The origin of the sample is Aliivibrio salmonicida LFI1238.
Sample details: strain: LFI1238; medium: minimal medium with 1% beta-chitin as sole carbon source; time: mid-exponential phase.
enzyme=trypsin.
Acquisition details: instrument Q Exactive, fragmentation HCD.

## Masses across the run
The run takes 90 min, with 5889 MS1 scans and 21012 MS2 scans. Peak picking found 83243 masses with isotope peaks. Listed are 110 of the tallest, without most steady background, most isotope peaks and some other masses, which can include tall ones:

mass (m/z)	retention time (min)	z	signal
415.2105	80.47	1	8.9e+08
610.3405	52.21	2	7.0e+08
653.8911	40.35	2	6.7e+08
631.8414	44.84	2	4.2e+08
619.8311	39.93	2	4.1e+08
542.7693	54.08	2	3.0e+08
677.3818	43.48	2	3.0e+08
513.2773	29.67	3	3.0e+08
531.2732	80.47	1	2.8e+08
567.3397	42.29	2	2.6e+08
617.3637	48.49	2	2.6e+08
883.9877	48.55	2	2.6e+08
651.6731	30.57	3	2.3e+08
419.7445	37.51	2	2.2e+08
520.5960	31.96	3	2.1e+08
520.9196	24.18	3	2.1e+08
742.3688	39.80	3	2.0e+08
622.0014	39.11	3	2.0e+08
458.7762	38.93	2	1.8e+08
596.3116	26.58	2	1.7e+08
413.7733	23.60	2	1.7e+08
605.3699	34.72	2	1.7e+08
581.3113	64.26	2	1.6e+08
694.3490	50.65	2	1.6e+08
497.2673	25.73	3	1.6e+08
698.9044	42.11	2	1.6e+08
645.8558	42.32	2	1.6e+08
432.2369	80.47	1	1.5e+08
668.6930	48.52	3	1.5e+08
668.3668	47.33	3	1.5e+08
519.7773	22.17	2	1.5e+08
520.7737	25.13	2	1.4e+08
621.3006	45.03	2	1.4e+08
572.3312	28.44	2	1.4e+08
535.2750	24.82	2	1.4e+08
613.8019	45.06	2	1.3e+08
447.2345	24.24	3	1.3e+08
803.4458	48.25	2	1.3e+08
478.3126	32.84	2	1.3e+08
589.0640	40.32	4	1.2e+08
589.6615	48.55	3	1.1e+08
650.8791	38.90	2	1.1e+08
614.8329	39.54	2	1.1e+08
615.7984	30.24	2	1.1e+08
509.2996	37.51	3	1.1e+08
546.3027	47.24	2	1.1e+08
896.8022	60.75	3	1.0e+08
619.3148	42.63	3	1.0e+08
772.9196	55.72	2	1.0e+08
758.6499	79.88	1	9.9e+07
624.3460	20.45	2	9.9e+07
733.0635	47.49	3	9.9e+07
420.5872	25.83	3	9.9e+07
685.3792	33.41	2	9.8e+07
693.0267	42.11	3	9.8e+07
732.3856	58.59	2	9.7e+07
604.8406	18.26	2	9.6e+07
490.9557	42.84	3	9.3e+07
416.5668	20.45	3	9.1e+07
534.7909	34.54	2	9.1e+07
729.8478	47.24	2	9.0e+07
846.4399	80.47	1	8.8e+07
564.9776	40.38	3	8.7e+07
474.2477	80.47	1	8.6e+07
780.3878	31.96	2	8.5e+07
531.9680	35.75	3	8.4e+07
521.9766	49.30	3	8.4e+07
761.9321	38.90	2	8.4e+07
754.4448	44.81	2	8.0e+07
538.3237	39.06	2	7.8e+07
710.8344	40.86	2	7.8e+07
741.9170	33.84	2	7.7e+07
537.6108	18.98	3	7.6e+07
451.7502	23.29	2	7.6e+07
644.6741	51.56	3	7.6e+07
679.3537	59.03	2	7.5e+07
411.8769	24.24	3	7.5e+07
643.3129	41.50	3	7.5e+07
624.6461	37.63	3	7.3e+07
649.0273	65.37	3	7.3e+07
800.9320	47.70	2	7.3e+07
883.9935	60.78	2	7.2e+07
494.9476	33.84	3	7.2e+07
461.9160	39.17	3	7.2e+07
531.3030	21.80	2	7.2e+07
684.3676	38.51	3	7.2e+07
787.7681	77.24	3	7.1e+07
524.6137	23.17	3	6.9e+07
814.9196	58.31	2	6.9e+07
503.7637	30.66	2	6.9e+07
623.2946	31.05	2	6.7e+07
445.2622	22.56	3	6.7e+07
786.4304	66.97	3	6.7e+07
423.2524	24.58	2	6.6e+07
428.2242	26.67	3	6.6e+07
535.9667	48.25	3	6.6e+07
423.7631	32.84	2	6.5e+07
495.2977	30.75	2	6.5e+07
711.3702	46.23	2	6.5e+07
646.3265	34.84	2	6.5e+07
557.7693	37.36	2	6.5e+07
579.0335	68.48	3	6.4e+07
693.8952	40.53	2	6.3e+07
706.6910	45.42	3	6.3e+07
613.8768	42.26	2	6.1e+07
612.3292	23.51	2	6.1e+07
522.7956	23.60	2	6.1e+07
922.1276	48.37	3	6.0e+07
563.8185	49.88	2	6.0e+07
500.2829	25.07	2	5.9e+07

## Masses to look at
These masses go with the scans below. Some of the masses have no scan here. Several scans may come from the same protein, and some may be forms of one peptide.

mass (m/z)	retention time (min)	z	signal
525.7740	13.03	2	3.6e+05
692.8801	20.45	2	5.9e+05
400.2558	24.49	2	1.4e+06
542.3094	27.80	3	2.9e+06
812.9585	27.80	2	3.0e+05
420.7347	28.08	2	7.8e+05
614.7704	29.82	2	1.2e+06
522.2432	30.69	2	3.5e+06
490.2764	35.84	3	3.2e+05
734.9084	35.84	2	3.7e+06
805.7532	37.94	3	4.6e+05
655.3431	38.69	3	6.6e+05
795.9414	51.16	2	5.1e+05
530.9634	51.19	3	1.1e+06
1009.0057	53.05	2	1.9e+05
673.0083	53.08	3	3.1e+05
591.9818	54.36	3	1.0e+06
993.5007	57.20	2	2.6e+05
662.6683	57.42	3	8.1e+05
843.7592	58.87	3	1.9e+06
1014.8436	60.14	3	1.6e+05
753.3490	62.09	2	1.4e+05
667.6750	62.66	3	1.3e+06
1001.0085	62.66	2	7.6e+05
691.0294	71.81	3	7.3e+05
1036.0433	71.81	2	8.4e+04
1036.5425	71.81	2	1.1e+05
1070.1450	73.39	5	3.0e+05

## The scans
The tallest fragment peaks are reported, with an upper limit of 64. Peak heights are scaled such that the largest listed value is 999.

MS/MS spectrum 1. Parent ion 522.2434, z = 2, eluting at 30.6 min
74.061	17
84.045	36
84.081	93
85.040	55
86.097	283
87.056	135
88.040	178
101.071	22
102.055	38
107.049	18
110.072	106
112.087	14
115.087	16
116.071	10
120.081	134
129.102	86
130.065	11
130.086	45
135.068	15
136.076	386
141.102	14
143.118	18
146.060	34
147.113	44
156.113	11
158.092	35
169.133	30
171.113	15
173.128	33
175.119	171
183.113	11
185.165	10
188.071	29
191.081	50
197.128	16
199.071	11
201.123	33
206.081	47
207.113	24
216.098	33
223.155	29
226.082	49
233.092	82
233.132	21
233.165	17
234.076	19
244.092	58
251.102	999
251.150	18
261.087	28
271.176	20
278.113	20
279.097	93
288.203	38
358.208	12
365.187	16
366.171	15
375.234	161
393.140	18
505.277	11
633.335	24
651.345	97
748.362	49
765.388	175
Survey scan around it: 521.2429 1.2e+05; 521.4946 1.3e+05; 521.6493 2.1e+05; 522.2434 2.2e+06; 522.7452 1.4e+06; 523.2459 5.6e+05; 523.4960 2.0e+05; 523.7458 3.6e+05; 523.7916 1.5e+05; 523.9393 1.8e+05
Matched peaks: y1 +R = 175.119, y2 +L = 288.203, y3 +S = 375.234, y5 +EF = 651.345, y6 +N = 765.388, b2 +DY = 279.097, b3 +N = 393.140, y1-17 = 158.092, y2-17 = 271.176, y3-17 = 358.208, y4-17 = 505.277, y5-18 = 633.335, y6-17 = 748.362, b2-18 = 261.087, a1 = 88.040, a2 = 251.102, int SL-28 = 173.128, int SL-18 = 183.113, int SL = 201.123, int NE-28 = 216.098, int NE-18 = 226.082, int NE = 244.092, int YN = 278.113, imm. E-18 = 84.045, imm. L/I = 86.097, imm. N = 87.056, imm. E = 102.055, imm. R-17 = 112.087, imm. F = 120.081, imm. Y = 136.076
Best candidate: DYNEFSLR (99%)
Source protein: Uroporphyrinogen decarboxylase (hemE, B6ENB7)

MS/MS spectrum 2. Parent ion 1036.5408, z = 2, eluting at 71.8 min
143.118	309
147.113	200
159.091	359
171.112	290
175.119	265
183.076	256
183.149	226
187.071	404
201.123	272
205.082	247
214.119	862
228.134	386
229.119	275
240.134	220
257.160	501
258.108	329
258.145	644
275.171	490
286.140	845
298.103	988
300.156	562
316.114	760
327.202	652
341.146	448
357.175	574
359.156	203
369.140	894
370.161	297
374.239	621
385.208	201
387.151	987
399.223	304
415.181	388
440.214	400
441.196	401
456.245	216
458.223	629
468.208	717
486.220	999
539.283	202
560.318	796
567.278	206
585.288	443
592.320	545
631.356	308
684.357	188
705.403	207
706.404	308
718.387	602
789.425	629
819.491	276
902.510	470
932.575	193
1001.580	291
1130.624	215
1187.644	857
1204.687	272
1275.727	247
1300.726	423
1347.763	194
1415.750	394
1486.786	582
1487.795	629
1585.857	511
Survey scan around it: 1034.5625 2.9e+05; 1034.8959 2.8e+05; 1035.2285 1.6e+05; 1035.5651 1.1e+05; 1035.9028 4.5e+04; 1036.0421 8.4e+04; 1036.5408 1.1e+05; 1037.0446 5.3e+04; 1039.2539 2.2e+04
Matched peaks: y1 +K = 147.113, y2 +Q = 275.171, y3 +V = 374.239, y4 +W = 560.318, y5 +A = 631.356, y6 +S = 718.387, y7 +A = 789.425, y8 +L = 902.510, y9 +V = 1001.580, y10 +E = 1130.624, y11 +G = 1187.644, y12 +L = 1300.726, y13 +D = 1415.750, y14 +A = 1486.786, y15 +V = 1585.857, b3 +EAD = 316.114, b4 +A = 387.151, b5 +V = 486.220, b6 +V = 585.288, y2-18 = 257.160, y2-17 = 258.145, b2-18 = 183.076, b3-18 = 298.103, b4-18 = 369.140, b5-18 = 468.208, b6-18 = 567.278, a4 = 359.156, a5 = 458.223, int AV-28 = 143.118, int AV = 171.112, int AD = 187.071, int DL-28 = 201.123, int VQ = 228.134, int DL = 229.119, int ADA = 258.108, int DAV = 286.140, int ADL = 300.156, int ADAV = 357.175, int DAVV = 385.208, int VADL = 399.223, int DLGE = 415.181, imm. W = 159.091, y14 13C = 1487.795
Best candidate: EADAVVADLGEVLASAWVQK picked at isotope +1 (99%)
Source protein: Topoisomerase II (VSAL_I1386, B6EKI5)

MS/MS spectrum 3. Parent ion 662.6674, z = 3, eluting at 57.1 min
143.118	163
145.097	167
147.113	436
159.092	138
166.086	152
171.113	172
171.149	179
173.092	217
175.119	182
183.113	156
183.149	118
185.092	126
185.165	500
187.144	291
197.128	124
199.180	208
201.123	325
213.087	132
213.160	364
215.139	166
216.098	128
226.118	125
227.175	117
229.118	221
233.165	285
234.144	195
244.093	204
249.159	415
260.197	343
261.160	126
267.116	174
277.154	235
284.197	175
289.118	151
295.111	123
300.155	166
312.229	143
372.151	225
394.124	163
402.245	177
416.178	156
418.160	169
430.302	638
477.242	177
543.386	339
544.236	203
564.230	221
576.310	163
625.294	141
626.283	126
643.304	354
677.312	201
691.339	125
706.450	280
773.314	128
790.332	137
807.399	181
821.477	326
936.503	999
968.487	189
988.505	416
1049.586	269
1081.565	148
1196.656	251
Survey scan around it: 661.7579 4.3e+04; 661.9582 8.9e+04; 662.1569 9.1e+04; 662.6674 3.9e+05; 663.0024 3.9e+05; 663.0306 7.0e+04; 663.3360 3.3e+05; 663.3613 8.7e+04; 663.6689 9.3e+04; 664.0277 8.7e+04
Matched peaks: y1 +K = 147.113, y2 +I = 260.197, y3(2+) +L = 187.144, y4 +G = 430.302, y5 +I = 543.386, y6 +Y = 706.450, y7 +D = 821.477, y8 +D = 936.503, y9 +L = 1049.586, y10 +F = 1196.656, b2 +AT = 173.092, b4 +NE = 416.178, b5 +Q = 544.236, b6 +V = 643.304, b7 +M[+15.9949] = 790.332, b6-18 = 625.294, b6-17 = 626.283, b7-17 = 773.314, a2 = 145.097, int IGL = 284.197, int NEQ = 372.151, int DDY = 394.124
Best candidate: ATNEQVM[+15.9949]FLDDYIGLIK (99%)
Source protein: Topoisomerase II (VSAL_I1386, B6EKI5)

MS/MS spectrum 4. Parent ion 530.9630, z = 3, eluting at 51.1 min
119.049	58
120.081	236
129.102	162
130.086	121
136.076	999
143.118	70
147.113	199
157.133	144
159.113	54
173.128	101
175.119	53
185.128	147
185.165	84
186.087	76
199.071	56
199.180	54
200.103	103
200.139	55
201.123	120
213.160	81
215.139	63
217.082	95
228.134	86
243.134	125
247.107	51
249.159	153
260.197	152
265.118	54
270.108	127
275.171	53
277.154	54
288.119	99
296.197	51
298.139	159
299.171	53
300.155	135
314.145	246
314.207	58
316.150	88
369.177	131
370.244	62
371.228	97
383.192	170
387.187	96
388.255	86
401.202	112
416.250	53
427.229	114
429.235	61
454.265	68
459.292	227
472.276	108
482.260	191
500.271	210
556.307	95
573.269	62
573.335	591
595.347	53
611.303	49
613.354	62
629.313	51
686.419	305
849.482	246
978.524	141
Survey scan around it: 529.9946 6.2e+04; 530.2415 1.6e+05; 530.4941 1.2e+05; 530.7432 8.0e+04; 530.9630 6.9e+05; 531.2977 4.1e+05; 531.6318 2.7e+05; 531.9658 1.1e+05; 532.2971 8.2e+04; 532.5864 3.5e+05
Matched peaks: y1 +K = 147.113, y2 +I = 260.197, y3 +Q = 388.255, y4 +A = 459.292, y5 +N = 573.335, y6 +L = 686.419, y7 +Y = 849.482, y8 +E = 978.524, b2 +LA = 185.128, b3 +D = 300.155, b4 +T = 401.202, b5 +V = 500.271, b6 +I = 613.354, y1-18 = 129.102, y1-17 = 130.086, y3-18 = 370.244, y3-17 = 371.228, y5-17 = 556.307, b4-18 = 383.192, b5-18 = 482.260, b6-18 = 595.347, a2 = 157.133, a5 = 472.276, int TV-28 = 173.128, int VI-28 = 185.165, int NA = 186.087, int DT-18 = 199.071, int AQ = 200.103, int LN-28 = 200.139, int TV = 201.123, int VI = 213.160, int IE-28 = 215.139, int DT = 217.082, int LN = 228.134, int IE = 243.134, int YL-28 = 249.159, int ADT-18 = 270.108, int YL = 277.154, int ADT = 288.119, int TVI-18 = 296.197, int DTV-18 = 298.139, int LNA = 299.171, int NAQ = 314.145, int TVI = 314.207, int DTV = 316.150, int ADTV = 387.187, int LNAQ = 427.229, int DTVI = 429.235, imm. Y = 136.076
Best candidate: LADTVIEYLNAQIK (99%)
Source protein: Uroporphyrinogen decarboxylase (hemE, B6ENB7)

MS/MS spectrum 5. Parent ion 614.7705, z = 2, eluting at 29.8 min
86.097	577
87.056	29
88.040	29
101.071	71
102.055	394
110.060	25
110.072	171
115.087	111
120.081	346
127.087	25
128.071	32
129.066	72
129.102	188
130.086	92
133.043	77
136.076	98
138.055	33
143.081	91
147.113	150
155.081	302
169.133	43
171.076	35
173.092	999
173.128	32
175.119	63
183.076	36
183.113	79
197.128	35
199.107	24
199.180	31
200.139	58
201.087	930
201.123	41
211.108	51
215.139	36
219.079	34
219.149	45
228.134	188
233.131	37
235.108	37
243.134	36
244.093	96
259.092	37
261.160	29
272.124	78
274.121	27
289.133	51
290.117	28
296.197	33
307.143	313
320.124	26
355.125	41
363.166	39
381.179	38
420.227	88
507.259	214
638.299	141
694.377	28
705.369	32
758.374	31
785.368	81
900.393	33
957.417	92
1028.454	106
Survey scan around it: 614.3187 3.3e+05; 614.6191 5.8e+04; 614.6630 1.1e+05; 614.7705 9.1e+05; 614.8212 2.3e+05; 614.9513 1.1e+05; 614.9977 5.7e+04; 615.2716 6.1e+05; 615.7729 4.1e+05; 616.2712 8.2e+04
Matched peaks: y1 +K = 147.113, y2 +C[+57.0215] = 307.143, y3 +L = 420.227, y4 +S = 507.259, y5 +M = 638.299, y6 +F = 785.368, y7 +D = 900.393, y8 +G = 957.417, y9 +A = 1028.454, b2 +AE = 201.087, b3 +A = 272.124, y1-18 = 129.102, y1-17 = 130.086, y2-18 = 289.133, y2-17 = 290.117, b2-18 = 183.076, a2 = 173.092, int AG-28 = 101.071, int AG = 129.066, int SL-28 = 173.128, int SL-18 = 183.113, int SL = 201.123, int MS = 219.079, int AGD = 244.093, int LC[+57.0215] = 274.121, int GDF = 320.124, imm. L/I = 86.097, imm. D = 88.040, imm. E = 102.055, imm. F = 120.081, imm. C(cam) = 133.043
Best candidate: AEAGDFMSLC[+57.0215]K (99%)
Source protein: Uroporphyrinogen decarboxylase (hemE, B6ENB7)

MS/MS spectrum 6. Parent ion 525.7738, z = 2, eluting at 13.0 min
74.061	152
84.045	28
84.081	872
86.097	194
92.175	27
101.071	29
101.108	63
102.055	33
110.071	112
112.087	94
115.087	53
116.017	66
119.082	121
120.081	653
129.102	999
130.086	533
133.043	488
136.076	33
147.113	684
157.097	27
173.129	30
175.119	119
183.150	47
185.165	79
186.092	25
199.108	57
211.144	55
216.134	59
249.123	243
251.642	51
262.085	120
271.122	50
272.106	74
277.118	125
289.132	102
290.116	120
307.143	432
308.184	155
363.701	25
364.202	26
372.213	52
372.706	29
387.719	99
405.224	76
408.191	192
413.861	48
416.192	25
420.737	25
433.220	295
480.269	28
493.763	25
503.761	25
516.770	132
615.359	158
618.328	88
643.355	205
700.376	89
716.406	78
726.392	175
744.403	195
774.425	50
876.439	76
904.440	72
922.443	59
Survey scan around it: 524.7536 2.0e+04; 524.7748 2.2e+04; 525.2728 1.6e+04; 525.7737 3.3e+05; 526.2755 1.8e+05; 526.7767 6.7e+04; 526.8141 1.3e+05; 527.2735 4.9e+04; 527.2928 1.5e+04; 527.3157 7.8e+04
Matched peaks: y1 +K = 147.113, y2 +C[+57.0215] = 307.143, y3 +T = 408.191, y5 +PI = 618.328, y6 +R = 774.425, y6(2+) = 387.719, b2 +FE = 277.118, b3 +R = 433.220, b5 +PI = 643.355, b6 +T = 744.403, b6(2+) = 372.706, b7 +C[+57.0215] = 904.440, y1-18 = 129.102, y1-17 = 130.086, y2-18 = 289.132, y2-17 = 290.116, b3-17 = 416.192, b6-18 = 726.392, b6-18(2+) = 363.701, a2 = 249.123, a3 = 405.224, a5 = 615.359, a6 = 716.406, a7 = 876.439, parent-18(2+) = 516.770, int PI-28 = 183.150, int PI = 211.144, int TC[+57.0215] = 262.085, imm. T = 74.061, imm. E-18 = 84.045, imm. K-17 = 84.081, imm. L/I = 86.097, imm. K = 101.108, imm. E = 102.055, imm. R-17 = 112.087, imm. F = 120.081, imm. C(cam) = 133.043
Best candidate: FERPITC[+57.0215]K (99%)
Source protein: Uroporphyrinogen decarboxylase (hemE, B6ENB7)

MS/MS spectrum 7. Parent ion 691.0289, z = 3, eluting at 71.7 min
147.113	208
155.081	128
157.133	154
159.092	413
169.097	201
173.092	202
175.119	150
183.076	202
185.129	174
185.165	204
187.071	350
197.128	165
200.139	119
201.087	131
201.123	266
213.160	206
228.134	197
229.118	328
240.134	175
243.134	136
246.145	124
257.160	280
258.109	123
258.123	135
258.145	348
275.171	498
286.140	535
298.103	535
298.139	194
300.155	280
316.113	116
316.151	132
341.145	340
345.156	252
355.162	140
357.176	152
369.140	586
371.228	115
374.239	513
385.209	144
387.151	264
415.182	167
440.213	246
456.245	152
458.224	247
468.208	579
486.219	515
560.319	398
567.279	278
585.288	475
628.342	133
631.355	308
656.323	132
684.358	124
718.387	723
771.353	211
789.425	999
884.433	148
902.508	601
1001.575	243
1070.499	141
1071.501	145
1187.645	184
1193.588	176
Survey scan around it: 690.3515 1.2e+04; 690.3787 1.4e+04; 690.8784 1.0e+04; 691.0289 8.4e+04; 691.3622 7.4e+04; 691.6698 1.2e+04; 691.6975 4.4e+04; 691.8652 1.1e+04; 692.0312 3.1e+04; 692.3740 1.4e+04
Matched peaks: y1 +K = 147.113, y2 +Q = 275.171, y3 +V = 374.239, y4 +W = 560.319, y5 +A = 631.355, y6 +S = 718.387, y7 +A = 789.425, y8 +L = 902.508, y9 +V = 1001.575, y11 +GE = 1187.645, b2 +EA = 201.087, b3 +D = 316.113, b4 +A = 387.151, b5 +V = 486.219, b6 +V = 585.288, b7 +A = 656.323, b8 +D = 771.353, b9 +L = 884.433, b11 +GE = 1070.499, y2-18 = 257.160, y2-17 = 258.145, b2-18 = 183.076, b3-18 = 298.103, b4-18 = 369.140, b5-18 = 468.208, b6-18 = 567.279, a2 = 173.092, a5 = 458.224, int LA-28 = 157.133, int LA = 185.129, int VL-28 = 185.165, int AD = 187.071, int VQ-28 = 200.139, int DL-28 = 201.123, int VL = 213.160, int VQ = 228.134, int DL = 229.118, int ADA = 258.109, int AW = 258.123, int DAV = 286.140, int ADL = 300.155, int SAW = 345.156, int ADAV = 357.176, int VLAS = 371.228, int DAVV = 385.209, int DLGE = 415.182, imm. W = 159.092, b11 13C = 1071.501
Best candidate: EADAVVADLGEVLASAWVQK (99%)
Source protein: Topoisomerase II (VSAL_I1386, B6EKI5)

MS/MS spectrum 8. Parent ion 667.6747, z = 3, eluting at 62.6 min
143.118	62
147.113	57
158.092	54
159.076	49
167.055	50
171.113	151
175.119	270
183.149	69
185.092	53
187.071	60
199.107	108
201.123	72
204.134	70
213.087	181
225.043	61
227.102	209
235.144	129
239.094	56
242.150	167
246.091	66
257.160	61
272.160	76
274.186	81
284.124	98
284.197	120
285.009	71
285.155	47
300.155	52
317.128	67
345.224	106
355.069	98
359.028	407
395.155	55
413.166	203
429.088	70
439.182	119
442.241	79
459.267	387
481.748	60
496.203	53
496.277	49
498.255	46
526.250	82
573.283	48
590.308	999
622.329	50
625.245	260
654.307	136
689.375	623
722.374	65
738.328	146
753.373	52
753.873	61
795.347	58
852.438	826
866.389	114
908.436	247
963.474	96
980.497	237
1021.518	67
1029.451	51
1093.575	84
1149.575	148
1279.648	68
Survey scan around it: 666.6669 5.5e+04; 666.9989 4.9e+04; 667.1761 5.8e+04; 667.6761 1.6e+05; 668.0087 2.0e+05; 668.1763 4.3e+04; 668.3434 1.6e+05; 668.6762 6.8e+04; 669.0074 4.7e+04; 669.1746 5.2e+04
Matched peaks: y1 +R = 175.119, y2 +V = 274.186, y3 +A = 345.224, y4 +N = 459.267, y5 +M = 590.308, y6 +V = 689.375, y7 +Y = 852.438, y8 +Q = 980.497, y9 +L = 1093.575, y11 +GE = 1279.648, y13(2+) +PE = 753.373, b2 +IG = 171.113, b3 +I = 284.197, b5 +PD = 496.277, b7 +PE = 722.374, b9 +GE = 908.436, b10 +L = 1021.518, b11 +Q = 1149.575, y1-17 = 158.092, y2-17 = 257.160, y4-17 = 442.241, y5-17 = 573.283, y8-17 = 963.474, a2 = 143.118, int EG-28 = 159.076, int PD-28 = 185.092, int EG = 187.071, int PE-28 = 199.107, int PD = 213.087, int PE = 227.102, int LQ = 242.150, int MN = 246.091, int PEG = 284.124, int NAV = 285.155, int GEL = 300.155, int MNA = 317.128, int PEGE = 413.166, int PDPE = 439.182, int PDPEG = 496.203, int PEGEL = 526.250, int PDPEGE = 625.245, int PEGELQ = 654.307, y13(2+) 13C = 753.873
Best candidate: IGIPDPEGELQYVMNAVR (99%)
Source protein: Uroporphyrinogen decarboxylase (hemE, B6ENB7)

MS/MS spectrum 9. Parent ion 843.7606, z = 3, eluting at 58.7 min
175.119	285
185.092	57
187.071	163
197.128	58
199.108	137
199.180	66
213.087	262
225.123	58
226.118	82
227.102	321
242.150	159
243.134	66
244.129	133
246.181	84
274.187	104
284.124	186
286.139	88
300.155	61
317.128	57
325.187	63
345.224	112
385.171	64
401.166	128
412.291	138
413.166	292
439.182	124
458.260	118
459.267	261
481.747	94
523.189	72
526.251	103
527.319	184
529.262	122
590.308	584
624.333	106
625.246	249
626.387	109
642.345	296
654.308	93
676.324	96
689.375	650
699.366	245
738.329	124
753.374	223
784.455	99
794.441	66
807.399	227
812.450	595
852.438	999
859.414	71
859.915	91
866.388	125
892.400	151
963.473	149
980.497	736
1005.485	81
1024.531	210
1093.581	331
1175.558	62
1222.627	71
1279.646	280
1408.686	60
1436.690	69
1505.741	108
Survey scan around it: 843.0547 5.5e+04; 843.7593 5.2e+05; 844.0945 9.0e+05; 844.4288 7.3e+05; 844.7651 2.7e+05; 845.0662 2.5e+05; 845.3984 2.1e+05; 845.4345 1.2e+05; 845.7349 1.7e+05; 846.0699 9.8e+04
Relative to scan 8, the neutral mass is about 528.26 Da heavier. Recurring here: scan 8's y4, y5, y6, y7, y8, y9, y11 and y13(2+). Moved by the same mass: that scan's b2 to 699.366 (b7 here), b3 to 812.450 (b8 here), b5 to 1024.531 (b10 here), b9 to 1436.690 (b14 here).
Matched peaks: y1 +R = 175.119, y2 +V = 274.187, y3 +A = 345.224, y4 +N = 459.267, y5 +M = 590.308, y6 +V = 689.375, y7 +Y = 852.438, y8 +Q = 980.497, y9 +L = 1093.581, y10 +E = 1222.627, y11 +G = 1279.646, y12 +E = 1408.686, y13 +P = 1505.741, y13(2+) = 753.374, y15(2+) +PD = 859.414, b2 +AD = 187.071, b3 +V = 286.139, b4 +D = 401.166, b5 +K = 529.262, b6 +I = 642.345, b7 +G = 699.366, b8 +I = 812.450, b10 +PD = 1024.531, b14 = 1436.690, y8-17 = 963.473, b6-18 = 624.333, b8-18 = 794.441, a8 = 784.455, int PD-28 = 185.092, int PE-28 = 199.108, int PD = 213.087, int EL-18 = 225.123, int PE = 227.102, int LQ = 242.150, int EL = 243.134, int DK = 244.129, int PEG = 284.124, int GEL = 300.155, int MNA = 317.128, int KIGI = 412.291, int PEGE = 413.166, int PDPE = 439.182, int PEGEL = 526.251, int PDPEGE = 625.246, int PEGELQ = 654.308, y15(2+) 13C = 859.915
Best candidate: ADVDKIGIPDPEGELQYVMNAVR (99%)
Source protein: Uroporphyrinogen decarboxylase (hemE, B6ENB7)

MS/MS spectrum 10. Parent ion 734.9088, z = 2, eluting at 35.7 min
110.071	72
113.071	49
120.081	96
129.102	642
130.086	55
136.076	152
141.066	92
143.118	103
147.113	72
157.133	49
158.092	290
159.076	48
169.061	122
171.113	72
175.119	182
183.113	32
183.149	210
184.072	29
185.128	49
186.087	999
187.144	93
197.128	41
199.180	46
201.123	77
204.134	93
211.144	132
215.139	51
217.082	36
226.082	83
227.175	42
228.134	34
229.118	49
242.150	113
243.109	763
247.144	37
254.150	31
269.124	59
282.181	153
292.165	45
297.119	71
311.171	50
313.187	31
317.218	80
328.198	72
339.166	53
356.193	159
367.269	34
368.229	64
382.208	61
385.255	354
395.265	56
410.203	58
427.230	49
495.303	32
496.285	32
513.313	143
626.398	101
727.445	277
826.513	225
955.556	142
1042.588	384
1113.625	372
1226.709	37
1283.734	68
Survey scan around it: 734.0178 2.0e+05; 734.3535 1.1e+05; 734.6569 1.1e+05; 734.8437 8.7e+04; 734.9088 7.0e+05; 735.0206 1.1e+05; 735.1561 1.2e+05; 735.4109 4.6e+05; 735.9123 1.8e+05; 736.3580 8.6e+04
Matched peaks: y1 +R = 175.119, y3 +PL = 385.255, y4 +Q = 513.313, y5 +L = 626.398, y6 +T = 727.445, y7 +V = 826.513, y8 +E = 955.556, y9 +S = 1042.588, y10 +A = 1113.625, y11 +L = 1226.709, y12 +G = 1283.734, b2 +NA = 186.087, b3 +G = 243.109, b4 +L = 356.193, b5 +A = 427.230, y3-17 = 368.229, y4-18 = 495.303, y4-17 = 496.285, b2-17 = 169.061, b3-17 = 226.082, b4-17 = 339.166, b5-17 = 410.203, a2 = 158.092, a4 = 328.198, int AS-18 = 141.066, int GL-28 = 143.118, int LA-28 = 157.133, int AS = 159.076, int GL = 171.113, int VT-18 = 183.113, int PL-28 = 183.149, int LA = 185.128, int TL-28 = 187.144, int TL-18 = 197.128, int VT = 201.123, int PL = 211.144, int TL = 215.139, int SE = 217.082, int EV = 229.118, int LQ = 242.150, int AGLA = 313.187
Best candidate: NAGLASEVTLQPLR (99%)
Source protein: Uroporphyrinogen decarboxylase (hemE, B6ENB7)

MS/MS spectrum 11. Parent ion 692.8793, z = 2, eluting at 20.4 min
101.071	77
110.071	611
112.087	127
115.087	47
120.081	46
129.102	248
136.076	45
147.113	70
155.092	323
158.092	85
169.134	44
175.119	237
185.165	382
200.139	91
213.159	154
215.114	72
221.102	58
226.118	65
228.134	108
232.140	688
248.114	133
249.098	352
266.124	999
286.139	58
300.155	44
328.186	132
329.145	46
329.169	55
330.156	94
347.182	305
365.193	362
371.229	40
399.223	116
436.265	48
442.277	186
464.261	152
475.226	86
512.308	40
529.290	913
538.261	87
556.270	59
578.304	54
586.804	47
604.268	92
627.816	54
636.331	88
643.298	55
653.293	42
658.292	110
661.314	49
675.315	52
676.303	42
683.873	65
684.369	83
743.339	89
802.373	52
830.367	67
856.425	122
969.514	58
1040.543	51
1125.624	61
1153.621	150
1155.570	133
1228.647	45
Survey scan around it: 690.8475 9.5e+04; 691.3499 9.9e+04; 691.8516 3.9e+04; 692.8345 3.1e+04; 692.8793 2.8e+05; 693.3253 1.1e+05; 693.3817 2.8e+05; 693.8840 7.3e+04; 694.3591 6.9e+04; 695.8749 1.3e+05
Matched peaks: y1 +R = 175.119, y2 +G = 232.140, y4 +NE = 475.226, y5 +E = 604.268, y9(2+) = 529.290, y10(2+) +D = 586.804, b2 +IV = 213.159, b3 +D = 328.186, b4 +A = 399.223, b5 +L = 512.308, b10 = 1153.621, y1-17 = 158.092, y2-17 = 215.114, y6-17 = 743.339, y7-17 = 856.425, y8-17 = 969.514, y9-17 = 1040.543, y10-17 = 1155.570, a2 = 185.165, a4 = 371.229, a10 = 1125.624, parent-18(2+) = 683.873, parent-17(2+) = 684.369, int VDA = 286.139, int DAL = 300.155, imm. R-17 = 112.087
Best candidate: IVDALIRENEGR (99%)
Source protein: Uroporphyrinogen decarboxylase (hemE, B6ENB7)

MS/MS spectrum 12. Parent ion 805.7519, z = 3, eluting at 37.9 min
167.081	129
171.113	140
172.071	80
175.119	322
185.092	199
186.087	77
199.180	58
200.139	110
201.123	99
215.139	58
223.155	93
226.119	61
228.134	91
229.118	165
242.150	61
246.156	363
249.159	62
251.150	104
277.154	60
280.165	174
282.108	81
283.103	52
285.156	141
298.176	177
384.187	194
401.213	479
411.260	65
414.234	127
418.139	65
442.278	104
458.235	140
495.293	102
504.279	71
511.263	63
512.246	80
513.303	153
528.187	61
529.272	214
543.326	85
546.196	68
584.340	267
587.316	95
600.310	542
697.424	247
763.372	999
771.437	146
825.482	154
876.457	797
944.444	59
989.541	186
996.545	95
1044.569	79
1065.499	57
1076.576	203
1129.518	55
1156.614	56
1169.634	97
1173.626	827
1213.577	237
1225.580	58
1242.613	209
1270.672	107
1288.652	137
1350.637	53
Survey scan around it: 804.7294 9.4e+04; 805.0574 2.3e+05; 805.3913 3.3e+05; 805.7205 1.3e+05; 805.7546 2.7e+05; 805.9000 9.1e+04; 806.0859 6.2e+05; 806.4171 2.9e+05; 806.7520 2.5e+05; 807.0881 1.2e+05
Matched peaks: y1 +R = 175.119, y3 +PE = 401.213, y4 +Q = 529.272, y5 +A = 600.310, y6 +Y = 763.372, y7 +L = 876.457, y8 +I = 989.541, y9 +S = 1076.576, y10 +P = 1173.626, y10(2+) = 587.316, y11 +D = 1288.652, b2 +IG = 171.113, b4 +DK = 414.234, b5 +V = 513.303, b6 +A = 584.340, b7 +L = 697.424, b8 +Q = 825.482, b10 +GN = 996.545, b12 +MD = 1242.613, y3-17 = 384.187, y4-18 = 511.263, y4-17 = 512.246, b5-18 = 495.293, b12-17 = 1225.580, int PS-18 = 167.081, int GN = 172.071, int PS = 185.092, int QG = 186.087, int SI = 201.123, int QP = 226.119, int LQ = 242.150, int LY-28 = 249.159, int LY = 277.154, int PSI-18 = 280.165, int PSI = 298.176, int PSIL = 411.260, int GNMD = 418.139
Best candidate: IGDKVALQGNMDPSILYAQPER (99%)
Source protein: Uroporphyrinogen decarboxylase (hemE, B6ENB7)
Likely also present: VEITGNNIDITPGIR (2+), giving b2 = 229.118, y4 = 442.278, y5 = 543.326, y7 = 771.437, y11 = 1169.634, y12 = 1270.672

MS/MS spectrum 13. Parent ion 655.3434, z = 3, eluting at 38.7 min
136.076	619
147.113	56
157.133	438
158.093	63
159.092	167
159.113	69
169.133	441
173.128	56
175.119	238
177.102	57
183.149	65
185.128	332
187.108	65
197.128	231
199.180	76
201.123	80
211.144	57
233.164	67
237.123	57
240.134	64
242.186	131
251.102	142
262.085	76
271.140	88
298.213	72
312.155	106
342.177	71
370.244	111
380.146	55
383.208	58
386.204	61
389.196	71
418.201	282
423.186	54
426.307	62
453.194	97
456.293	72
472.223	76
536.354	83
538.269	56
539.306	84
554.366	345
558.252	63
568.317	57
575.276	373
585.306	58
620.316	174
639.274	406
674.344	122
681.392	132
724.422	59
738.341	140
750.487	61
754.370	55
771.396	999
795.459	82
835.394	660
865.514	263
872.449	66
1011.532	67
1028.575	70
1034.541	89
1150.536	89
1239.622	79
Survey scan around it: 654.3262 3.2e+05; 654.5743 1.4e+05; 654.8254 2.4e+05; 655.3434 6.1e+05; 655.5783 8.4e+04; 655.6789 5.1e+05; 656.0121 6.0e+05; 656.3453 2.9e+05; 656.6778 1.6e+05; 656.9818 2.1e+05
Matched peaks: y1 +R = 175.119, y3 +MM[+15.9949] = 453.194, y4 +W = 639.274, y5 +V = 738.341, y6 +P = 835.394, y6(2+) = 418.201, b2 +AL = 185.128, b3 +L = 298.213, b4 +K = 426.307, b5 +Q = 554.366, b7 +PV = 750.487, b8 +D = 865.514, b9 +Y = 1028.575, y1-17 = 158.093, y3-64 = 389.196, y4-64 = 575.276, y5-64 = 674.344, y6-64 = 771.396, y6-64(2+) = 386.204, y7-64 = 872.449, y9-64 = 1150.536, b5-18 = 536.354, a2 = 157.133, int PV-28 = 169.133, int PV = 197.128, int LK = 242.186, int PVD = 312.155, int LKQ = 370.244, int DYT = 380.146, int PVW = 383.208, imm. Y = 136.076, imm. W = 159.092
Best candidate: ALLKQPVDYTPVWMM[+15.9949]R (55%); ALLKQPVDYTPVWM[+15.9949]MR (40%)
Positional isomers that this scan does not fully resolve.
Source protein: Uroporphyrinogen decarboxylase (hemE, B6ENB7)

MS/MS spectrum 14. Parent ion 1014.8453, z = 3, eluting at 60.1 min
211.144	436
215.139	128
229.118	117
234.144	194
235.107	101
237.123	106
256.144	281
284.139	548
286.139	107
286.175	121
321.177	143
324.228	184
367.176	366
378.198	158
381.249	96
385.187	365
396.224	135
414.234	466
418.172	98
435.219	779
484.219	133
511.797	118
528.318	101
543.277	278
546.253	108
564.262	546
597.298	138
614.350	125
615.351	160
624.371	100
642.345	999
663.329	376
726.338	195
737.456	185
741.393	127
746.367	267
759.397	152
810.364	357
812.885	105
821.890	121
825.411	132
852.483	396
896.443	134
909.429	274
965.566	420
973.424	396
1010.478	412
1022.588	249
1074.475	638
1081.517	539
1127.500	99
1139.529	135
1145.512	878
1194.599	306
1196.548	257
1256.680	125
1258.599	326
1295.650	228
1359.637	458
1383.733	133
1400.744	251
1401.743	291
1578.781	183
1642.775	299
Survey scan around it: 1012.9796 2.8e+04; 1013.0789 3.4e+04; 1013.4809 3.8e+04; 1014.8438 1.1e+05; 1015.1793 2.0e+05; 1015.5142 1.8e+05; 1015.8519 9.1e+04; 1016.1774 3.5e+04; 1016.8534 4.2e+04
Matched peaks: y2 +SK = 234.144, y3 +S = 321.177, y4 +G = 378.198, y5 +G = 435.219, y6 +E = 564.262, y7 +V = 663.329, y8 +M[+15.9949] = 810.364, y9 +Y = 973.424, y10 +T = 1074.475, y11 +A = 1145.512, y12 +L = 1258.599, y13 +T = 1359.637, y15 +PW = 1642.775, y15(2+) = 821.890, b2 +DL = 229.118, b4 +KG = 414.234, b5 +E = 543.277, b6 +V = 642.345, b8 +PL = 852.483, b9 +I = 965.566, b10 +G = 1022.588, b10(2+) = 511.797, b12 +FS = 1256.680, b14 +GS = 1400.744, y6-18 = 546.253, y8-64 = 746.367, y9-64 = 909.429, y10-64 = 1010.478, y11-64 = 1081.517, y11-18 = 1127.500, y12-64 = 1194.599, y15-64 = 1578.781, y15-18(2+) = 812.885, b4-18 = 396.224, b24-18(2+) = 1295.650, a6 = 614.350, int PL = 211.144, int TL = 215.139, int FS = 235.107, int PW-28 = 256.144, int PW = 284.139, int GEV = 286.139, int TLA = 286.175, int PLI = 324.228, int PWT-18 = 367.176, int PLIG = 381.249, int PWT = 385.187, int PLIGF = 528.318, int PLIGFS = 615.351, b14 13C = 1401.743
Best candidate: DLKGEVPLIGFSGSPWTLATYM[+15.9949]VEGGSSK (99%)
Source protein: Uroporphyrinogen decarboxylase (hemE, B6ENB7)

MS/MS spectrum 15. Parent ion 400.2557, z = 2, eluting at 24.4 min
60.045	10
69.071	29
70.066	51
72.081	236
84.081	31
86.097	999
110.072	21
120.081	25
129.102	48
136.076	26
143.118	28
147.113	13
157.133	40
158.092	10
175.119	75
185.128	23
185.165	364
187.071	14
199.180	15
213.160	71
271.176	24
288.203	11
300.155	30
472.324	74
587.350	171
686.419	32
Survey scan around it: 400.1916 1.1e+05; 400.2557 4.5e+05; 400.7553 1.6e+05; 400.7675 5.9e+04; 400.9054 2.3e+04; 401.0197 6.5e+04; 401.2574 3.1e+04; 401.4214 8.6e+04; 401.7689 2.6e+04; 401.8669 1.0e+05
Matched peaks: y1 +R = 175.119, y2 +I = 288.203, y4 +AL = 472.324, y5 +D = 587.350, y6 +V = 686.419, b2 +IV = 213.160, y1-17 = 158.092, y2-17 = 271.176, a2 = 185.165, int AL-28 = 157.133, int AL = 185.128, int DA = 187.071, int DAL = 300.155, imm. V = 72.081, imm. L/I = 86.097
Best candidate: IVDALIR (65%); IVDAIIR (30%)
I/L variants: identical fragment masses.
Source protein: Uroporphyrinogen decarboxylase (hemE, B6ENB7)

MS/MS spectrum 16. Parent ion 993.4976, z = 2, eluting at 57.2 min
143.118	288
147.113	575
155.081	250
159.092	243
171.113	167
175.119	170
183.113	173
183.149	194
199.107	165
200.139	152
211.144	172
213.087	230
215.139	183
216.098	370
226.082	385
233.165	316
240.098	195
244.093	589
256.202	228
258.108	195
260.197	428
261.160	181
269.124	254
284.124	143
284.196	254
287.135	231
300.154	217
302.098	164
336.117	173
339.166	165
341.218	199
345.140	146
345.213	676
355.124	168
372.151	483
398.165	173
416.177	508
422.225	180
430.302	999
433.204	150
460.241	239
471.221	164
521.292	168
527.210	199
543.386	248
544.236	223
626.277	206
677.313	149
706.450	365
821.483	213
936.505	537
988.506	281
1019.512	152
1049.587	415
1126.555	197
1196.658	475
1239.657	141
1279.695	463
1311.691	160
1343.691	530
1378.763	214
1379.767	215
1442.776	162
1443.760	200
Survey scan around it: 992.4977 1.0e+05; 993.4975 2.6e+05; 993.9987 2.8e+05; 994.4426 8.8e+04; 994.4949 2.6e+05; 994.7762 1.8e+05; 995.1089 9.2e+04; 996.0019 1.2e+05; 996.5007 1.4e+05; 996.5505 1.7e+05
Same neutral mass as scan 3, in a different charge state and at about the same time. The peaks in common include that scan's y2, y4, y5, y6, y7, y8, y9 and y10.
Matched peaks: y1 +K = 147.113, y2 +I = 260.197, y4 +GL = 430.302, y5 +I = 543.386, y6 +Y = 706.450, y7 +D = 821.483, y8 +D = 936.505, y9 +L = 1049.587, y10 +F = 1196.658, y11 +M[+15.9949] = 1343.691, b3 +ATN = 287.135, b4 +E = 416.177, b5 +Q = 544.236, y8-17(2+) = 460.241, y11-64 = 1279.695, y12-64 = 1378.763, b2-18 = 155.081, b3-18 = 269.124, b4-18 = 398.165, b5-17 = 527.210, b6-17 = 626.277, int IG-28 = 143.118, int IG = 171.113, int TN = 216.098, int NE-18 = 226.082, int FL-28 = 233.165, int EQ-18 = 240.098, int NE = 244.093, int EQ = 258.108, int FL = 261.160, int IGL = 284.196, int TNE = 345.140, int NEQ = 372.151, int NEQV = 471.221, y12-64 13C = 1379.767
Best candidate: ATNEQVM[+15.9949]FLDDYIGLIK (99%)
Source protein: Topoisomerase II (VSAL_I1386, B6EKI5)

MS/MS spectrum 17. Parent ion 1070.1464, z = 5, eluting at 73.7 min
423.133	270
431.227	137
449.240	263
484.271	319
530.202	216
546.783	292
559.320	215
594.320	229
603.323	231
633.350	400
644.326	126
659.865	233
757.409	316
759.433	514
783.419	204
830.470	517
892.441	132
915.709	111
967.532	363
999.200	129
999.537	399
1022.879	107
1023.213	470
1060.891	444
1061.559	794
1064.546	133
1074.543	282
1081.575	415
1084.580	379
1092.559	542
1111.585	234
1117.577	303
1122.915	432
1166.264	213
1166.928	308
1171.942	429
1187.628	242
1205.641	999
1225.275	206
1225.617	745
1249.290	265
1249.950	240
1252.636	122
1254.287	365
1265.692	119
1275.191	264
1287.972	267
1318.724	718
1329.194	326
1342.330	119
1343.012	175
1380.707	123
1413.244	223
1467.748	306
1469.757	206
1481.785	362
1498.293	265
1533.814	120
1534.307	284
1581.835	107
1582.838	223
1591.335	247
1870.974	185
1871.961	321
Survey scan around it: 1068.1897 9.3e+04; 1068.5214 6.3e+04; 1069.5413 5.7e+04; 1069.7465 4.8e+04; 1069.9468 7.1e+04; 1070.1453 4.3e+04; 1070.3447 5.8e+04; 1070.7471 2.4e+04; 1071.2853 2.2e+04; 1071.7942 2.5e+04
Matched peaks: nothing assigned
Best candidate: no confident match

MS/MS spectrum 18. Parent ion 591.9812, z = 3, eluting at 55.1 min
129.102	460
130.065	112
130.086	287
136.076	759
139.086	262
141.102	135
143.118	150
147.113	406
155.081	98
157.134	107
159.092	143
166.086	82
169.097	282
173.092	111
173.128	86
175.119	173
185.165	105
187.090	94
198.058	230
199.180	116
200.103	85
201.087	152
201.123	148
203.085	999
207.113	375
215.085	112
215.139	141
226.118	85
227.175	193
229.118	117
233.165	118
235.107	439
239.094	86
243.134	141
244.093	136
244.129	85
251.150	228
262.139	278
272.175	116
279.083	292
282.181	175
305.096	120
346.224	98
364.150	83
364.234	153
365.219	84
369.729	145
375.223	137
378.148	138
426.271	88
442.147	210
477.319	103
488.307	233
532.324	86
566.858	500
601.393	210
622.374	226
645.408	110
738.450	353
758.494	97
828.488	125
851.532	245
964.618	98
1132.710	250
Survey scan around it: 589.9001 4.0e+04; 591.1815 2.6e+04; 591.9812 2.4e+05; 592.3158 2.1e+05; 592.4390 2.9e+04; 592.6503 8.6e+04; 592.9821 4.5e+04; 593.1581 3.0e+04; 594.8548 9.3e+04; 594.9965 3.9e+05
Matched peaks: y1 +K = 147.113, y2 +D = 262.139, y3 +L = 375.223, y4 +L = 488.307, y5 +L = 601.393, y6 +H = 738.450, y6(2+) = 369.729, y7 +L = 851.532, y7(2+) = 426.271, y8 +I = 964.618, y10 +PA = 1132.710, y10(2+) = 566.858, b2 +M[+15.9949]M = 279.083, b3 +Y = 442.147, y1-18 = 129.102, y1-17 = 130.086, y2-18 = 244.129, y11-18(2+) = 622.374, b2-64 = 215.085, b3-64 = 378.148, int PAI = 282.181, int YAE = 364.150, int ILH = 364.234, int ILHL = 477.319, int PAILH = 532.324, int PAILHL = 645.408, imm. Y = 136.076
Best candidate: M[+15.9949]MYAEPAILHLLLDK (55%); MM[+15.9949]YAEPAILHLLLDK (40%)
Positional isomers that this scan does not fully resolve.
Source protein: Uroporphyrinogen decarboxylase (hemE, B6ENB7)

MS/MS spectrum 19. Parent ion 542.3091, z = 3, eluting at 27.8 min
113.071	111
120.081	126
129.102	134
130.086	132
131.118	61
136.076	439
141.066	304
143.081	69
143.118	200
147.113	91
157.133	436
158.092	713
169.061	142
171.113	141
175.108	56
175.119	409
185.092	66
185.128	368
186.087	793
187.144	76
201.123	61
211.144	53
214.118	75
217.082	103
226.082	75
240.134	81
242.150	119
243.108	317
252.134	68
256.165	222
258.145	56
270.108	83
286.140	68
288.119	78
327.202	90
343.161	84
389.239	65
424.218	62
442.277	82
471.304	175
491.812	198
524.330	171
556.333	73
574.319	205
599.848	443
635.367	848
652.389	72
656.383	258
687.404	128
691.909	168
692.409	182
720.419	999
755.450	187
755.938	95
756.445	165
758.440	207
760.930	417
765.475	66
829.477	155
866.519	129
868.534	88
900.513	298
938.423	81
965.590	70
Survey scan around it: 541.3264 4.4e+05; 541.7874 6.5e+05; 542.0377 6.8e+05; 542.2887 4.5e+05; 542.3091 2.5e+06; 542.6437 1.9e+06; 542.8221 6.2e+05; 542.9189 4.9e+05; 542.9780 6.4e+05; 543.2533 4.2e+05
Relative to scan 10, the neutral mass is about 156.10 Da heavier. Shared peaks include that scan's b2, b3 and y1.
Matched peaks: y1 +R = 175.119, y7(2+) = 442.277, y8(2+) +V = 491.812, y9(2+) +E = 556.333, y10(2+) +S = 599.848, y11(2+) +A = 635.367, y12(2+) +L = 691.909, y13(2+) +G = 720.419, y14(2+) +A = 755.938, b2 +NA = 186.087, b3 +G = 243.108, y4-17 = 524.330, y5-17 = 652.389, y6-17 = 765.475, y7-17 = 866.519, y8-17 = 965.590, b2-17 = 169.061, b3-17 = 226.082, a2 = 158.092, int GL-28 = 143.118, int GL = 171.113, int VT = 201.123, int PL = 211.144, int SE = 217.082, int LQ = 242.150, int ASE-18 = 270.108, int ASE = 288.119, y12(2+) 13C = 692.409, y14(2+) 13C = 756.445
Best candidate: NAGLASEVTLQPLRR (99%)
Source protein: Uroporphyrinogen decarboxylase (hemE, B6ENB7)
Likely also present: ALAAALGQIEK (2+), giving y1 = 147.113, b2 = 185.128, b3 = 256.165, b4 = 327.202, y3 = 389.239, y5 = 574.319, y6 = 687.404, y7 = 758.440, y8 = 829.477, y9 = 900.513

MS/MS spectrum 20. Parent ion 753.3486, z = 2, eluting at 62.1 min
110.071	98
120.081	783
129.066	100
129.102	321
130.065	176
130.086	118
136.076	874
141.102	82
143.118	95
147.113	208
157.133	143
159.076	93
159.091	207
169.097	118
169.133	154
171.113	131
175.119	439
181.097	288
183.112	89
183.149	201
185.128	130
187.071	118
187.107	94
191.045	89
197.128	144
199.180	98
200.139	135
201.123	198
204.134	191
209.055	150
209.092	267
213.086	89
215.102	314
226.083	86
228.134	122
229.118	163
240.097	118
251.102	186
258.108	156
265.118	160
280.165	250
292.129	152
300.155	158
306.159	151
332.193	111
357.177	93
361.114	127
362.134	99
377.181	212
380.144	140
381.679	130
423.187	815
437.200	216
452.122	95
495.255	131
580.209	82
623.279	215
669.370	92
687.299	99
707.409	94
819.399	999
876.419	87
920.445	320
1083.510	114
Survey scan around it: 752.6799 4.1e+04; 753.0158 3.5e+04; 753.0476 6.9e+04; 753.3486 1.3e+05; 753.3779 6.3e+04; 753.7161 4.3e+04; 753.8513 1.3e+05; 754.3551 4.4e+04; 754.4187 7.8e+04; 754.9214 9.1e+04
Matched peaks: y1 +R = 175.119, y2 +M = 306.159, y3 +M = 437.200, y4 +W = 623.279, y6 +PV = 819.399, y7 +T = 920.445, y8 +Y = 1083.510, b2 +[-17.0265]-QP = 209.092, b4 +VD = 423.187, b6 +YT = 687.299, a2 = 181.097, a3 = 280.165, int PV-28 = 169.133, int VD-28 = 187.107, int PV = 197.128, int VD = 215.102, int YT = 265.118, int DYT-18 = 362.134, int DYT = 380.144, imm. Y = 136.076, imm. W = 159.091
Best candidate: [-17.0265]-QPVDYTPVWMMR (99%)
Source protein: Uroporphyrinogen decarboxylase (hemE, B6ENB7)

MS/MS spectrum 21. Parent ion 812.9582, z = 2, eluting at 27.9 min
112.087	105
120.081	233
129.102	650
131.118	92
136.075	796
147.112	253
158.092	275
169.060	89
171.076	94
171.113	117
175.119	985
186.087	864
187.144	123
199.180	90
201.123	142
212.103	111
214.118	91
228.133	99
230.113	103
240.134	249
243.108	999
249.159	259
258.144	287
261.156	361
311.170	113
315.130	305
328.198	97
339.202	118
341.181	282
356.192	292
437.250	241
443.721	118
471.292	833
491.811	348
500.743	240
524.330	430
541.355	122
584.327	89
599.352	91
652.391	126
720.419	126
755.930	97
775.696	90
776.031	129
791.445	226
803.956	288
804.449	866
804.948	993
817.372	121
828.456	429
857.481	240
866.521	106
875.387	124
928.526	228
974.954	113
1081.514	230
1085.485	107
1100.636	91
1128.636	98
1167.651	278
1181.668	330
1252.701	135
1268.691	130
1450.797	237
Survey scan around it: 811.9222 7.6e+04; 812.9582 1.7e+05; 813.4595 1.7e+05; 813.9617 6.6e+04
The same neutral mass as scan 19, in a different charge state and at about the same time. Recurring here: scan 19's b2, b3, y1, y8(2+), y13(2+) and y14(2+).
Matched peaks: y1 +R = 175.119, y4 +PLR = 541.355, y8(2+) = 491.811, y13(2+) = 720.419, y14(2+) +A = 755.930, b2 +NA = 186.087, b3 +G = 243.108, b4 +L = 356.192, b14 = 1450.797, y4-17 = 524.330, y5-17 = 652.391, y7-17 = 866.521, y10-17 = 1181.668, y11-17 = 1252.701, b2-17 = 169.060, a2 = 158.092, a4 = 328.198, parent-18(2+) = 803.956, parent-17(2+) = 804.449, int LQP = 339.202, imm. R-17 = 112.087, parent-17(2+) 13C = 804.948
Best candidate: NAGLASEVTLQPLRR (99%)
Source protein: Uroporphyrinogen decarboxylase (hemE, B6ENB7)
Likely also present: STGSYSLVTQQPLGGK (2+), giving y1 = 147.112, y3 = 261.156, y5 = 471.292, y6 = 599.352, y8 = 828.456

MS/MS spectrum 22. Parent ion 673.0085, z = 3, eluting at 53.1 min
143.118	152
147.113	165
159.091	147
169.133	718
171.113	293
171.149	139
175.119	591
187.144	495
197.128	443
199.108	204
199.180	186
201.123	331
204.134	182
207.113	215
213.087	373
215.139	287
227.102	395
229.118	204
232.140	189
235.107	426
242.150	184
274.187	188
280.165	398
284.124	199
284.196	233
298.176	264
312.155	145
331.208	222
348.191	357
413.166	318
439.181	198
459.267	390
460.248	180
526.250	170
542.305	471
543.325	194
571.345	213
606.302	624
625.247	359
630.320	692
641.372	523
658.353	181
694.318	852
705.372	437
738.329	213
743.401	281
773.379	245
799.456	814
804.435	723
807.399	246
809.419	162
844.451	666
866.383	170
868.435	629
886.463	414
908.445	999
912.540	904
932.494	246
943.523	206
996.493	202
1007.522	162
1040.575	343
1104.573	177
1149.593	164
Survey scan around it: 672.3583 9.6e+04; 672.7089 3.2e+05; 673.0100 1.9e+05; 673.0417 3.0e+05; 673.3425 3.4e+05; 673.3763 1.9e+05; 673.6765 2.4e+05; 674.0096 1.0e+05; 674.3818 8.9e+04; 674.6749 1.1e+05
Relative to scan 8, this peptide measures about 16.00 Da heavier. Shared peaks include scan 8's b2, b3, y1, y2 and y4. Shifted by that mass: that scan's y5 to 606.302, y6 to 705.372, y7 to 868.435, y8 to 996.493.
Matched peaks: y1 +R = 175.119, y2 +V = 274.187, y4 +NA = 459.267, y5 +M[+15.9949] = 606.302, y6 +V = 705.372, y7 +Y = 868.435, y8 +Q = 996.493, b2 +IG = 171.113, b3 +I = 284.196, y5-64 = 542.305, y6-64 = 641.372, y7-64 = 804.435, y8-64 = 932.494, a2 = 143.118, int PEG = 284.124, int PEGE = 413.166, int PDPE = 439.181, int PEGEL = 526.250, int PDPEGE = 625.247
Best candidate: IGIPDPEGELQYVM[+15.9949]NAVR (99%)
Source protein: Uroporphyrinogen decarboxylase (hemE, B6ENB7)
Likely also present: KLDTILDIPVTISM[+15.9949]EVGR (3+), giving y2 = 232.140, y3 = 331.208, y4 = 460.248, b5 = 571.345, y6 = 694.318, b7 = 799.456, y7 = 807.399, y8 = 908.445, b8 = 912.540, y9 = 1007.522, y10 = 1104.573

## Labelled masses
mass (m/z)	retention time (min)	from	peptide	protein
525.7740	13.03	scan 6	FERPITC[+57.0215]K	hemE
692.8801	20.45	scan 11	IVDALIRENEGR	hemE
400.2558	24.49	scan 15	IVDALIR (I or L uncertain)	hemE
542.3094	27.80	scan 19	NAGLASEVTLQPLRR	hemE
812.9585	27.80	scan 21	NAGLASEVTLQPLRR	hemE
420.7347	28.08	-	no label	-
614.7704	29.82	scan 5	AEAGDFMSLC[+57.0215]K	hemE
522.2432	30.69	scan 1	DYNEFSLR	hemE
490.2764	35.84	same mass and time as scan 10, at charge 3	NAGLASEVTLQPLR	hemE
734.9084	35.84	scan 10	NAGLASEVTLQPLR	hemE
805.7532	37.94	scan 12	IGDKVALQGNMDPSILYAQPER	hemE
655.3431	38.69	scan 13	ALLKQPVDYTPVWMM[+15.9949]R (site uncertain)	hemE
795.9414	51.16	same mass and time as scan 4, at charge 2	LADTVIEYLNAQIK	hemE
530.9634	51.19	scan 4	LADTVIEYLNAQIK	hemE
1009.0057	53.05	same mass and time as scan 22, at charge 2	IGIPDPEGELQYVM[+15.9949]NAVR	hemE
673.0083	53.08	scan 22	IGIPDPEGELQYVM[+15.9949]NAVR	hemE
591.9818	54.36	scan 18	M[+15.9949]MYAEPAILHLLLDK (site uncertain)	hemE
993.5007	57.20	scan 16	ATNEQVM[+15.9949]FLDDYIGLIK	Topoisomerase II (B6EKI5)
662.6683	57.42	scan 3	ATNEQVM[+15.9949]FLDDYIGLIK	Topoisomerase II (B6EKI5)
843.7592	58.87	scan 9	ADVDKIGIPDPEGELQYVMNAVR	hemE
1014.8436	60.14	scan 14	DLKGEVPLIGFSGSPWTLATYM[+15.9949]VEGGSSK	hemE
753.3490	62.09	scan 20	[-17.0265]-QPVDYTPVWMMR	hemE
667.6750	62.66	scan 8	IGIPDPEGELQYVMNAVR	hemE
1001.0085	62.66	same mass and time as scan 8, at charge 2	IGIPDPEGELQYVMNAVR	hemE
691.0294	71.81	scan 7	EADAVVADLGEVLASAWVQK	Topoisomerase II (B6EKI5)
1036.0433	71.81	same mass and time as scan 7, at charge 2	EADAVVADLGEVLASAWVQK	Topoisomerase II (B6EKI5)
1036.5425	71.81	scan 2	EADAVVADLGEVLASAWVQK picked at isotope +1	Topoisomerase II (B6EKI5)
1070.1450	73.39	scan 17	no label	-

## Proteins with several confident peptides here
- Scans 1, 4, 5, 6, 8, 9, 10, 11, 12, 13, 14, 15, 18, 19, 20, 21 and 22: 15 peptides of Uroporphyrinogen decarboxylase (hemE, B6ENB7). These scans cover residues 12-27, 41-66, 99-129, 134-162, 170-198, 218-225, 230-241 and 282-303 of its 355 residues.
- Scans 2, 3, 7 and 16: 2 peptides of Topoisomerase II (VSAL_I1386, B6EKI5). These scans cover residues 67-103 of its 111 residues.